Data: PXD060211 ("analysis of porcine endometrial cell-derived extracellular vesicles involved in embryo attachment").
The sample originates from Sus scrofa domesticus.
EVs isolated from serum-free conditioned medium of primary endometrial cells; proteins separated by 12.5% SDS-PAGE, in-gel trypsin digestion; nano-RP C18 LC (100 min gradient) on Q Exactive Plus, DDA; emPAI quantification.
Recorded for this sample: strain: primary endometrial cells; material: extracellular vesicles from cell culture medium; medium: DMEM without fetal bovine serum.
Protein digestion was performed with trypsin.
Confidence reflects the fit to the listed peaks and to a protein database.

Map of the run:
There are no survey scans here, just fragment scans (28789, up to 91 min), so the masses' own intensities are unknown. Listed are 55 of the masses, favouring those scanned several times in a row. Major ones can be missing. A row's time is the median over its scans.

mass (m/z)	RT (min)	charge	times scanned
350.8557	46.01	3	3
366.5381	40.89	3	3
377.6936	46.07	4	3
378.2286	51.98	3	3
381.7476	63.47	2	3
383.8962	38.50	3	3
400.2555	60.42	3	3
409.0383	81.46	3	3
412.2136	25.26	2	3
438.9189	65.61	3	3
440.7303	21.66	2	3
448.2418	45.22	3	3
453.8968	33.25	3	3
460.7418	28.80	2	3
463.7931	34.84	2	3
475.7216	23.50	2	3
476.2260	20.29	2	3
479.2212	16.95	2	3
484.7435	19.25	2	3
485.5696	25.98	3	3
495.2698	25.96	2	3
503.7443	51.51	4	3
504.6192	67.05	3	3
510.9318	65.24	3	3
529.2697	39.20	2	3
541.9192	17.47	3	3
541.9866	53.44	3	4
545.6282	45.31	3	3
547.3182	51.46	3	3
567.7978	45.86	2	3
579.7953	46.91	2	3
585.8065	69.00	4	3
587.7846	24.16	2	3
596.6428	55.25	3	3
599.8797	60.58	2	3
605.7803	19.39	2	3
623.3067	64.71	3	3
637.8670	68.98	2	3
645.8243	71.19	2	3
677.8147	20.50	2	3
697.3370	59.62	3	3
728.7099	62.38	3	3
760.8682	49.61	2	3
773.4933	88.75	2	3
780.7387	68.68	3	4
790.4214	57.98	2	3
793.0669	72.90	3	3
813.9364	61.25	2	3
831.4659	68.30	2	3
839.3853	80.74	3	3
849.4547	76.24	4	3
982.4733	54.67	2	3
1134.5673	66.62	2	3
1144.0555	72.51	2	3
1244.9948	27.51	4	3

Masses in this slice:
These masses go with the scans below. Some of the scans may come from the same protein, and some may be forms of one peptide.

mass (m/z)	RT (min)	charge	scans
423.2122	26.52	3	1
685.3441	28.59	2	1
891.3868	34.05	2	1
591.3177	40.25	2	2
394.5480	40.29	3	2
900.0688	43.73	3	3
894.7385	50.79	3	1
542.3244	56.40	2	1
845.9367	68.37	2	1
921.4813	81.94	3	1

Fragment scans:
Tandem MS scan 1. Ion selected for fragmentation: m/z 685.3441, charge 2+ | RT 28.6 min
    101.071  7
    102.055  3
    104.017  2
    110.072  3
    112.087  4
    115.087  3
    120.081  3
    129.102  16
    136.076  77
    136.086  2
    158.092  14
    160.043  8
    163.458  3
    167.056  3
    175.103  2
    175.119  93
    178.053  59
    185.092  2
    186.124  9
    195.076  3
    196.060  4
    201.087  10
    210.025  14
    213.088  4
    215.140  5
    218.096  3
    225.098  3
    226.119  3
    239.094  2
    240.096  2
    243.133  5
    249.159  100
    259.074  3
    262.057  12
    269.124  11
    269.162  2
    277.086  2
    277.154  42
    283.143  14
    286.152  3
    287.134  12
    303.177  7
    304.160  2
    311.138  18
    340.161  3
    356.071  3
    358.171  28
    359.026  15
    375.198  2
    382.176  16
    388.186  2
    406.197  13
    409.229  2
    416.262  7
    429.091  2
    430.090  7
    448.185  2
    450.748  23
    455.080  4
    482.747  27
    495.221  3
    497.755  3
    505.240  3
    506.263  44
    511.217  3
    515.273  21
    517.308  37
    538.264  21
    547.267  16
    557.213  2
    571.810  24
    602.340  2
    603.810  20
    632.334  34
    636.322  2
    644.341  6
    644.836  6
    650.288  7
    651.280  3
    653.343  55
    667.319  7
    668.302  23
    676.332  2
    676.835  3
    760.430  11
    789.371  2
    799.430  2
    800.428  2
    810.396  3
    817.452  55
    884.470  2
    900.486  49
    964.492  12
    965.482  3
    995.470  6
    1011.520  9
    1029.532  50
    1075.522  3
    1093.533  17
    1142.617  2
Putative peptide: YLEM[Oxidation]GKDTLQR
Conf.: secure
From: MHC class I antigen (SLA-2, A1YH82)
Annotation:
imm(Q) 101.071
imm(E) 102.055
imm(R-NH3) 112.087
imm(Y) 136.076
y1-NH3 158.092
y1 175.119
int. GK 186.124
int. TL 215.140
int. LE 243.133
a2 249.159
int. EM[Oxidation]-H2O 259.074
int. EM[Oxidation] 277.086
b2 277.154
y2-NH3 286.152
y2 303.177
b3-H2O 388.186
b3 406.197
y7^2 409.229
y3 416.262
int. M[Oxidation]GKD 448.185
y8-CH4SO^2 450.748
y8^2 482.747
y9-CH4SO^2 515.273
y4 517.308
y9-H2O^2 538.264
y9^2 547.267
y10-CH4SO^2 571.810
y10^2 603.810
y5 632.334
precursor-CH4SO^2 653.343
precursor-H2O^2 676.332
precursor-NH3^2 676.835
y6 760.430
y7-NH3 800.428
y7 817.452
y8-CH4SO 900.486
y8 964.492
y9-CH4SO 1029.532
y9-H2O 1075.522
y9 1093.533
y10-CH4SO 1142.617

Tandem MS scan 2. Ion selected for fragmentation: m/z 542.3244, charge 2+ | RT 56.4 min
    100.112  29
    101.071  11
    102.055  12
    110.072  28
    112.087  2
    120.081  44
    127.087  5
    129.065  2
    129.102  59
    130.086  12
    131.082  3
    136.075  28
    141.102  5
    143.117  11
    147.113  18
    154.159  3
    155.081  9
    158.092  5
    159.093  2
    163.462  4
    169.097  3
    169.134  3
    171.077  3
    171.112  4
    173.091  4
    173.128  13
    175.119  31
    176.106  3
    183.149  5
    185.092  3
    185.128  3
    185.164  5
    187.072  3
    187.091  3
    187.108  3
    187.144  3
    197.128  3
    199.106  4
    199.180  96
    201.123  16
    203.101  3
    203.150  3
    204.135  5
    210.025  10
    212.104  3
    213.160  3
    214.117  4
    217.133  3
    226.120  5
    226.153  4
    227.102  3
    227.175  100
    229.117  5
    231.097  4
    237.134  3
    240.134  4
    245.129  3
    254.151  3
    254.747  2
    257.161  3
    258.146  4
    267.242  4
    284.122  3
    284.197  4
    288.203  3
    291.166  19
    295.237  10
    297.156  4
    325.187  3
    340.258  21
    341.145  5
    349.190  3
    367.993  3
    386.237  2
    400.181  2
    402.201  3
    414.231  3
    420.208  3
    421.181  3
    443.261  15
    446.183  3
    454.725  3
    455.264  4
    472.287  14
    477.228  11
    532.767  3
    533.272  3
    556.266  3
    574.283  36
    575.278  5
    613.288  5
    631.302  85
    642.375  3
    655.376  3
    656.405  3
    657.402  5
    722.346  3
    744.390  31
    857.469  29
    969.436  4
Putative peptide: LLLLGPGESGK
Conf.: secure
From: Guanine nucleotide-binding protein subunit alpha (GNA15, A0A8D1UN39)
Annotation:
imm(E) 102.055
int. GP-CO 127.087
y1-H2O 129.102
y1-NH3 130.086
int. LG-CO 143.117
y1 147.113
int. GP 155.081
int. LG 171.112
int. GE 187.072
y2-NH3 187.108
a2 199.180
y2 204.135
int. GPG 212.104
b2 227.175
int. PGE 284.122
int. LLG 284.197
y3 291.166
int. LGPG 325.187
b3 340.258
int. GPGE 341.145
y4-H2O 402.201
y4 420.208
y5 477.228
y6-H2O 556.266
y6 574.283
y7-H2O 613.288
y7 631.302
y8 744.390
y9 857.469

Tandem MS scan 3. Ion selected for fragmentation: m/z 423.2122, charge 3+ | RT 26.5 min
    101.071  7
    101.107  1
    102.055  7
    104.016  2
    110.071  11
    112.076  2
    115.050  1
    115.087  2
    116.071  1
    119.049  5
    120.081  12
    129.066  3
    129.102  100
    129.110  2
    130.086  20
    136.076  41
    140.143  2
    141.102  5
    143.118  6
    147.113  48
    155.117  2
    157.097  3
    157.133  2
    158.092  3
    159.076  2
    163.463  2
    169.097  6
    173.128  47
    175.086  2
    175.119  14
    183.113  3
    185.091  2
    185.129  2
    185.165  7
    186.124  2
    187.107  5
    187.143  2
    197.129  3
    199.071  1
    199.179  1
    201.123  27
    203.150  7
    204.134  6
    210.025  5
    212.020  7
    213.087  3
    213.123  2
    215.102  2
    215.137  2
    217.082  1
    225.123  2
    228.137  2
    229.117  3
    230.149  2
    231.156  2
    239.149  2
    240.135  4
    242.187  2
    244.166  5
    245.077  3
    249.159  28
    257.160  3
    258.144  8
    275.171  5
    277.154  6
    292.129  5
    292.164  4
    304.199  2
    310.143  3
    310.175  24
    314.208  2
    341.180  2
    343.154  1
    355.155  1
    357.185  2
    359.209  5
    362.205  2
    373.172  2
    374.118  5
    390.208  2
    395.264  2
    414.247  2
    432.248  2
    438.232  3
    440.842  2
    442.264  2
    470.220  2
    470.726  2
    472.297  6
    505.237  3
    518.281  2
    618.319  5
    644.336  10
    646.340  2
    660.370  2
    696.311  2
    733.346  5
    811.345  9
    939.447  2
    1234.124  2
Putative peptide: VDLKDEEYQK with an M+1 precursor
Conf.: secure
From: folate gamma-glutamyl hydrolase (GGH, A0A8D1S6A7)
Annotation:
imm(Q) 101.071
imm(K) 101.107
imm(E) 102.055
y1-H2O 129.102
y1-NH3 130.086
imm(Y) 136.076
y1 147.113
a2 187.107
b2 215.102
y2-H2O 257.160
y2-NH3 258.144
y2 275.171
b5-H2O^2 277.154
b3-H2O 310.175
int. KDE 373.172
int. DEE 374.118
y3 438.232
y7^2 470.220
y7^2 M+1 470.726
y5 696.311
y6 811.345
y7 939.447

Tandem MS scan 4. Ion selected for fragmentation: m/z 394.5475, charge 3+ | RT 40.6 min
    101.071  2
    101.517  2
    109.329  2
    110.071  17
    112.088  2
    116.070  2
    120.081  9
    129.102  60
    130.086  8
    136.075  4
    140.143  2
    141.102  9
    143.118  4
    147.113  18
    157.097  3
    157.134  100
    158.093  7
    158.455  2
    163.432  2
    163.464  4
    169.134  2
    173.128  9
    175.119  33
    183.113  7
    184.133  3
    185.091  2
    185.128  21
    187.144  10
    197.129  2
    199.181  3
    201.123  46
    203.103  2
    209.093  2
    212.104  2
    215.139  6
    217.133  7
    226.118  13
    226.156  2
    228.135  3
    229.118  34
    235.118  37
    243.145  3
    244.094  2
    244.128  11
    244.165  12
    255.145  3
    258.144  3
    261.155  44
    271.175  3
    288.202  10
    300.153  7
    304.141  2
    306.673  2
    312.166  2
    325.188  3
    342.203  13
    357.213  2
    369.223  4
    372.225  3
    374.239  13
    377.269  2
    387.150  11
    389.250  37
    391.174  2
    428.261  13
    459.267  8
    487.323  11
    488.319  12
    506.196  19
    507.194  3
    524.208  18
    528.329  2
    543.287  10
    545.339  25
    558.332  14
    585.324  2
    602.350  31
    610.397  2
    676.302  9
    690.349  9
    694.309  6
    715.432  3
Putative peptide: HPSSDLGVTLR
Conf.: secure
From: MHC class I antigen (SLA-2, A1YH82)
Annotation:
imm(H) 110.071
imm(R-NH3) 112.088
y1-NH3 158.093
y1 175.119
b2 235.118
int. GVT 258.144
y2-NH3 271.175
y2 288.202
b3-H2O 304.141
y3-NH3 372.225
int. PSSD 387.150
y3 389.250
b4-H2O 391.174
y4 488.319
b5-H2O 506.196
b5 524.208
y5 545.339
b7-H2O 676.302
b7 694.309
Probably co-isolated: ALDLINK/2 at m/z 393.74, with y1 147.113, b2 185.128, y2 261.155, b3 300.153, y3 374.239, y4 487.323, y5 602.350, y6 715.432

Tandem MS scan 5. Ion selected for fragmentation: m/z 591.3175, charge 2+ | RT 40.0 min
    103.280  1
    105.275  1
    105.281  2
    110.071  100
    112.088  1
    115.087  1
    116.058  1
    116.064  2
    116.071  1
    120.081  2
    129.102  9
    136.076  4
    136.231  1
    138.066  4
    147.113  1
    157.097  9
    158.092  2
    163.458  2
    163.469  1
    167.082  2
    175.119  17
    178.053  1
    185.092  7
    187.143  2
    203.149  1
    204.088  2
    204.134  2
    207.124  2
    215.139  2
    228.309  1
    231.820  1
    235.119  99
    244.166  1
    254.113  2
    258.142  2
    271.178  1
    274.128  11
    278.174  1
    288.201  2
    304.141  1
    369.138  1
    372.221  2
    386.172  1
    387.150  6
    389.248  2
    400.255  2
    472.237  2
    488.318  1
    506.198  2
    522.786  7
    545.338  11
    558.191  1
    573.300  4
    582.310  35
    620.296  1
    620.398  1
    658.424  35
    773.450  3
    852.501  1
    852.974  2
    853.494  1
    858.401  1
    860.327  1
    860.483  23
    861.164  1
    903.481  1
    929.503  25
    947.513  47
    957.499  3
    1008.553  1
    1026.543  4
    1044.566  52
The same neutral mass as scan 4, at another charge. Shared peaks include that scan's b2, y1, y2, y3, y4 and y5.
Putative peptide: HPSSDLGVTLR
Conf.: secure
From: MHC class I antigen (SLA-2, A1YH82)
Annotation:
imm(H) 110.071
imm(R-NH3) 112.088
int. GV-CO 129.102
int. GV 157.097
y1-NH3 158.092
int. PS-H2O 167.082
y1 175.119
int. PS 185.092
int. TL-CO 187.143
a2 207.124
int. TL 215.139
b2 235.119
int. GVT 258.142
y2-NH3 271.178
y2 288.201
b3-H2O 304.141
y3-NH3 372.221
int. PSSD 387.150
y3 389.248
y4 488.318
b5-H2O 506.198
y10^2 522.786
y5 545.338
precursor-H2O^2 582.310
y6 658.424
y7 773.450
y8 860.483
y9-H2O 929.503
y9 947.513
y10 1044.566

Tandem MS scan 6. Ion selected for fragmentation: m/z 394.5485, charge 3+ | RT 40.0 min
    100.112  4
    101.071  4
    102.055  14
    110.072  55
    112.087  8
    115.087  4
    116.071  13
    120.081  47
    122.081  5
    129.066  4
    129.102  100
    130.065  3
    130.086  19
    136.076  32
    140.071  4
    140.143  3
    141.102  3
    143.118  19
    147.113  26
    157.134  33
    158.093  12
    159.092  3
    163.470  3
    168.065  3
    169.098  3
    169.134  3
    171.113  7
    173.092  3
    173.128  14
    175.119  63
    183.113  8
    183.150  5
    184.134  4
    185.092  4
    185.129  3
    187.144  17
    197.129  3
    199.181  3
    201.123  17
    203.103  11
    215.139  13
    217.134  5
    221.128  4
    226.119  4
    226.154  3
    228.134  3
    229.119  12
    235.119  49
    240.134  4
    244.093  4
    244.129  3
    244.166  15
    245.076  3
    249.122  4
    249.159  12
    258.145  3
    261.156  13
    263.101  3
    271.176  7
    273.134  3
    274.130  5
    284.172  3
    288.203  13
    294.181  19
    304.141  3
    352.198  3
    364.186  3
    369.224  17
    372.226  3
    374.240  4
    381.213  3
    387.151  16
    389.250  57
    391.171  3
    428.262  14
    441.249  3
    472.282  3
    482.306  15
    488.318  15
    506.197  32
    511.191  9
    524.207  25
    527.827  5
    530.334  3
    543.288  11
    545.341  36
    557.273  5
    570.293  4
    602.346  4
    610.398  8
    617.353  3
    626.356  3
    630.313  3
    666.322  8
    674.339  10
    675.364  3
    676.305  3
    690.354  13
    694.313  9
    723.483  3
Same precursor as scan 4. Recurring here: that scan's b2, b5, b7, y1, y2, y3, y4 and y5.
Putative peptide: HPSSDLGVTLR
Conf.: secure
From: MHC class I antigen (SLA-2, A1YH82)
Annotation:
imm(H) 110.072
imm(R-NH3) 112.087
y1-NH3 158.093
y1 175.119
b2 235.119
int. GVT-H2O 240.134
int. GVT 258.145
y2-NH3 271.176
y2 288.203
b3-H2O 304.141
y3-NH3 372.226
int. PSSD 387.151
y3 389.250
b4-H2O 391.171
y4 488.318
b5-H2O 506.197
b5 524.207
y5 545.341
a7 666.322
b7-H2O 676.305
b7 694.313

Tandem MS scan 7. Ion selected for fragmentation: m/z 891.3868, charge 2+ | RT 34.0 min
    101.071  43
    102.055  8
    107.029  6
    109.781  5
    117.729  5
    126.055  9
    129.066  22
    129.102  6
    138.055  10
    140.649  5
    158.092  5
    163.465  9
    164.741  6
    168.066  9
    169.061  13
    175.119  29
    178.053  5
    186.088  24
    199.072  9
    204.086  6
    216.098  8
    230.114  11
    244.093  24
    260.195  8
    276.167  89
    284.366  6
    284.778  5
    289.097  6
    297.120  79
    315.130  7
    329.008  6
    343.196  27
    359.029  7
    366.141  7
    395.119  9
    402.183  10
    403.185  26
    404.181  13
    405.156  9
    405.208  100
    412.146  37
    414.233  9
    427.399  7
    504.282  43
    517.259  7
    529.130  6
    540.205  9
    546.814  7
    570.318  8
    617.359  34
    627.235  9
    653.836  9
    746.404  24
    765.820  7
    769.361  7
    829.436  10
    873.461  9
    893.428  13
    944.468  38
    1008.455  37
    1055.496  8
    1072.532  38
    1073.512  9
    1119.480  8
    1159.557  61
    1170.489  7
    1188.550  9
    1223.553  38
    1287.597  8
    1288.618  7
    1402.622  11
Putative peptide: EGQDQSQDM[Oxidation]ELVETR with an M+1 precursor
Conf.: secure
From: MHC class I antigen (SLA-2, A1YH82)
Annotation:
imm(Q) 101.071
a1 102.055
y1-NH3 158.092
b2-H2O 169.061
y1 175.119
int. GQ 186.088
int. QS 216.098
int. QD 244.093
y2 276.167
b3-H2O 297.120
b3 315.130
y3 405.208
b4-H2O 412.146
y4 504.282
b5-H2O 540.205
y5 617.359
b6-H2O 627.235
y6 746.404
y7-CH4SO 829.436
y8-CH4SO 944.468
y8 1008.455
y9-CH4SO 1072.532
y10-CH4SO 1159.557
y10 1223.553

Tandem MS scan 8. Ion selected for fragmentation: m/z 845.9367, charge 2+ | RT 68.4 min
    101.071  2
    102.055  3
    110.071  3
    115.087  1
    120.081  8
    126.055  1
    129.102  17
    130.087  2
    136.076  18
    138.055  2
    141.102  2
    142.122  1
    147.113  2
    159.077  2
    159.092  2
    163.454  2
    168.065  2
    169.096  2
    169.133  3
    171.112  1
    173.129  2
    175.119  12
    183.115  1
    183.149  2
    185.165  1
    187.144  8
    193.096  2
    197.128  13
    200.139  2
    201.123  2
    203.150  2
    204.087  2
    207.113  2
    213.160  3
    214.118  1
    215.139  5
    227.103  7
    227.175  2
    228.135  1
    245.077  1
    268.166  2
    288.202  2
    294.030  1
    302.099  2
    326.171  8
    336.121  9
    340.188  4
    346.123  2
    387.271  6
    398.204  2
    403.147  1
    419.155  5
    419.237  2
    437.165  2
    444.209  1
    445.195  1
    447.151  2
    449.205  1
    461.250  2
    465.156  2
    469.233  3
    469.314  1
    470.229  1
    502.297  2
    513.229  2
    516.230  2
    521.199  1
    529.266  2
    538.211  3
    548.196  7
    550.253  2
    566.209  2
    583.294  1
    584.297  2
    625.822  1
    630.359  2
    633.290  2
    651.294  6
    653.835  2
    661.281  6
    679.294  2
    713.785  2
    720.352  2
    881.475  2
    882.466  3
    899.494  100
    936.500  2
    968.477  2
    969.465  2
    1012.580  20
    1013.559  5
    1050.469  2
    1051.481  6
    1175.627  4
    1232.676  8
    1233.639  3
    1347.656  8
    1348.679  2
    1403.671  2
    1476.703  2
Putative peptide: ITEDGYIPTAQDVLR
Conf.: secure
From: Guanine nucleotide-binding protein subunit alpha (GNA15, A0A8D1UN39)
Annotation:
imm(Q) 101.071
imm(E) 102.055
imm(Y) 136.076
y1 175.119
int. VL-CO 185.165
a2 187.144
b2-H2O 197.128
int. VL 213.160
b2 215.139
int. ED 245.077
y2 288.202
int. EDG 302.099
b3-H2O 326.171
int. DGY 336.121
int. TED 346.123
y3 387.271
int. PTAQ 398.204
int. TEDG 403.147
int. DGYI 449.205
y4 502.297
int. PTAQD 513.229
b5 516.230
y5 630.359
a6 651.294
b6-H2O 661.281
b6 679.294
y8-H2O 881.475
y8-NH3 882.466
y8 899.494
y9 1012.580
y11 1232.676
b13 1403.671

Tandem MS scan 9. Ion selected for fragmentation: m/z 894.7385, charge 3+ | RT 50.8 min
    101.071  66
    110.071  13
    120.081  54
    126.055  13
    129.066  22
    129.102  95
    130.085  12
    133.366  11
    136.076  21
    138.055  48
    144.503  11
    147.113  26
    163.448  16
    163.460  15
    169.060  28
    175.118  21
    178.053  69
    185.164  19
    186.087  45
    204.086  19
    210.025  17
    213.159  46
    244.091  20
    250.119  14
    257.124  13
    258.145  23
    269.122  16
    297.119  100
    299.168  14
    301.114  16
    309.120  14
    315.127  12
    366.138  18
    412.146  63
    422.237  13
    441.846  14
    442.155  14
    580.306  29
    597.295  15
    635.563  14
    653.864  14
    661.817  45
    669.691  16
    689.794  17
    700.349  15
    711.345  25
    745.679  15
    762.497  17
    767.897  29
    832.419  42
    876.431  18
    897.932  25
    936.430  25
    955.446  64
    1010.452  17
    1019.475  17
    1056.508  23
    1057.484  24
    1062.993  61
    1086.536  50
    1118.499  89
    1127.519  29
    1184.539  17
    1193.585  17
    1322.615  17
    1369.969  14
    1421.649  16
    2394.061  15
Putative peptide: EGQDQSQDMELVETRPSGDGTFQK
Conf.: secure
From: MHC class I antigen (SLA-2, A1YH82)
Annotation:
imm(Q) 101.071
imm(F) 120.081
y1-H2O 129.102
y1-NH3 130.085
y1 147.113
b2-H2O 169.060
int. LV-CO 185.164
int. GQ 186.087
int. LV 213.159
int. QD 244.091
y2-NH3 258.145
b3-H2O 297.119
int. GQD 301.114
b3 315.127
b4-H2O 412.146
y3 422.237
y5 580.306
y11^2 597.295
y12^2 661.817
y13^2 711.345
y14^2 767.897
y15^2 832.419
y16^2 897.932
y9 936.430
y17^2 955.446
y18^2 1019.475
y19^2 1062.993
y20-NH3^2 1118.499
y21^2 1184.539
y11 1193.585
y12 1322.615

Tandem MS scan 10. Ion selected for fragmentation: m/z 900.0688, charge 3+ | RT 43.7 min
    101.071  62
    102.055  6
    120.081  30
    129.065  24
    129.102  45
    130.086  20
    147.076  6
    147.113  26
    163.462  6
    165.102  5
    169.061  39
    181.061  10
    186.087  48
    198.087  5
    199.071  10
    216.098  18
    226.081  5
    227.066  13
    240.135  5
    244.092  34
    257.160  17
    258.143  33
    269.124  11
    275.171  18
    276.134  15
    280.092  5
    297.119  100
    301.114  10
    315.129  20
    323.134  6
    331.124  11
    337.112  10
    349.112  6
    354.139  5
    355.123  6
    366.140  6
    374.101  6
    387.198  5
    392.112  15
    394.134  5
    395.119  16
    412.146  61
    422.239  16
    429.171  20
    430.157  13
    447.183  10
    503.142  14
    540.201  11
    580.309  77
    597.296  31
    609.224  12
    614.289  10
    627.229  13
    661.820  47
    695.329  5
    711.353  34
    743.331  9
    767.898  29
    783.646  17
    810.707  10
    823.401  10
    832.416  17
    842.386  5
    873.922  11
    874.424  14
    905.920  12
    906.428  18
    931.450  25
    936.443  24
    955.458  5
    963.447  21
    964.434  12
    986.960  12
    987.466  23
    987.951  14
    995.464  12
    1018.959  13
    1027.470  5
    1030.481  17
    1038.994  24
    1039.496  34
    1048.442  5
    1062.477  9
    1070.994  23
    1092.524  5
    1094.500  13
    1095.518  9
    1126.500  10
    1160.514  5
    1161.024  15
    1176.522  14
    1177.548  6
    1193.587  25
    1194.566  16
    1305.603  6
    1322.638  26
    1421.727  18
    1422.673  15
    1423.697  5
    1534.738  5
Compared with scan 9, the neutral mass is about 15.99 Da heavier. The peaks in common include that scan's y9, y11, y11^2, y12, y12^2, y13^2, y14^2 and y15^2. Shifted by that mass, divided by the ion's charge: scan 9's y17^2 to 963.447, y18^2 to 1027.470, y19^2 to 1070.994.
Putative peptide: EGQDQSQDM[Oxidation]ELVETRPSGDGTFQK
Conf.: secure
From: MHC class I antigen (SLA-2, A1YH82)
Annotation:
imm(Q) 101.071
a1 102.055
imm(F) 120.081
y1-H2O 129.102
y1-NH3 130.086
y1 147.113
b2-H2O 169.061
int. GQ 186.087
int. QS-H2O 198.087
int. QS 216.098
int. QD 244.092
y2-H2O 257.160
y2-NH3 258.143
y2 275.171
int. FQ 276.134
b3-H2O 297.119
int. GQD 301.114
b3 315.129
int. DQS 331.124
int. DM[Oxidation]E-H2O 374.101
int. ETR 387.198
int. DM[Oxidation]E 392.112
b4-H2O 412.146
y3 422.239
int. GQDQ 429.171
b4 430.157
b5-H2O 540.201
y5 580.309
y11^2 597.296
b6-H2O 627.229
y12^2 661.820
y6 695.329
y13^2 711.353
y14^2 767.898
y15-H2O^2 823.401
y15^2 832.416
y17-CH4SO^2 931.450
y9 936.443
y17^2 963.447
y18-NH3^2 1018.959
y18^2 1027.470
y19-CH4SO^2 1038.994
y19-CH4SO^2 M+1 1039.496
y19-NH3^2 1062.477
y19^2 1070.994
y20-NH3^2 1126.500
y11 1193.587
y12-NH3 1305.603
y12 1322.638

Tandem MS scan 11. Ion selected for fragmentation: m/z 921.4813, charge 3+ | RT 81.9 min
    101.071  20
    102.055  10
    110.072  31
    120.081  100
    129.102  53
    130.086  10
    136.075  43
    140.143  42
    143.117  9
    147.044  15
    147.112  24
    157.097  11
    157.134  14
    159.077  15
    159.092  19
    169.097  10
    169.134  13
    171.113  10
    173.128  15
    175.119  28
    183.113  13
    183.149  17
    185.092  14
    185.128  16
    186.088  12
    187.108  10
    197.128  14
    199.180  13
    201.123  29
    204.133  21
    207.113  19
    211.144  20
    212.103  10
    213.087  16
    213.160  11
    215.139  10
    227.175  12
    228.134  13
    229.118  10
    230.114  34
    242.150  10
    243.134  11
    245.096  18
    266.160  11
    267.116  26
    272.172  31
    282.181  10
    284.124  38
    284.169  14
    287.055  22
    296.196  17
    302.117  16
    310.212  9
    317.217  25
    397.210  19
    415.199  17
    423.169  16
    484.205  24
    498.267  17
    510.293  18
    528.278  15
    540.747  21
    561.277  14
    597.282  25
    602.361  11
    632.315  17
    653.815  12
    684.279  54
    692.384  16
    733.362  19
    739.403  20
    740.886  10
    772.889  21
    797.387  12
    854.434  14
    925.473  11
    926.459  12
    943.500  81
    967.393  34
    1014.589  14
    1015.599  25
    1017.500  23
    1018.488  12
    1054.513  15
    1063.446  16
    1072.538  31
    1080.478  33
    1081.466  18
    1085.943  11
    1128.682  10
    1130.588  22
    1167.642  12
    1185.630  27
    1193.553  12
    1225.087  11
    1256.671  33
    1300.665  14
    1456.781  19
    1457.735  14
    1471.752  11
Putative peptide: M[Oxidation]FQNFPADLLLSLAIEPLTANYHK
Conf.: secure
From: folate gamma-glutamyl hydrolase (GGH, A0A8D1S6A7)
Annotation:
imm(Q) 101.071
imm(E) 102.055
imm(H) 110.072
imm(F) 120.081
y1-H2O 129.102
y1-NH3 130.086
imm(Y) 136.075
y1 147.112
y2-H2O 266.160
a2 267.116
int. PAD 284.124
y2 284.169
int. PADL 397.210
b3 423.169
int. PADLL 510.293
y4 561.277
y5 632.315
b5 684.279
y6 733.362
y8-NH3 926.459
y8 943.500
b8 967.393
b9-NH3 1063.446
y9 1072.538
b9 1080.478
y10 1185.630
b10 1193.553
y11 1256.671
y13 1456.781

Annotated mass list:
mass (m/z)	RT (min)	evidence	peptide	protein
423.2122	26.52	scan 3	VDLKDEEYQK with an M+1 precursor	GGH
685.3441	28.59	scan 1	YLEM[Oxidation]GKDTLQR	SLA-2
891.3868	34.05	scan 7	EGQDQSQDM[Oxidation]ELVETR with an M+1 precursor	SLA-2
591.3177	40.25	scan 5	HPSSDLGVTLR	SLA-2
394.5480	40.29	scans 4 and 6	HPSSDLGVTLR	SLA-2
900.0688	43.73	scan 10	EGQDQSQDM[Oxidation]ELVETRPSGDGTFQK	SLA-2
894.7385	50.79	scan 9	EGQDQSQDMELVETRPSGDGTFQK	SLA-2
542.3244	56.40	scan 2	LLLLGPGESGK	GNA15
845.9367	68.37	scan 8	ITEDGYIPTAQDVLR	GNA15
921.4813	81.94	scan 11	M[Oxidation]FQNFPADLLLSLAIEPLTANYHK	GGH

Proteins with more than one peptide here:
- Scans 1, 4, 5, 6, 7, 9 and 10: 4 peptides of MHC class I antigen (SLA-2, A1YH82). These scans cover residues 195-205, 216-226 and 244-267 of its 364 residues.
- Scans 2 and 8: 2 peptides of Guanine nucleotide-binding protein subunit alpha (GNA15, A0A8D1UN39). These scans cover residues 45-55 and 170-184 of its 374 residues.
- Scans 3 and 11: 2 peptides of folate gamma-glutamyl hydrolase (GGH, A0A8D1S6A7). These scans cover residues 111-120 and 208-231 of its 353 residues.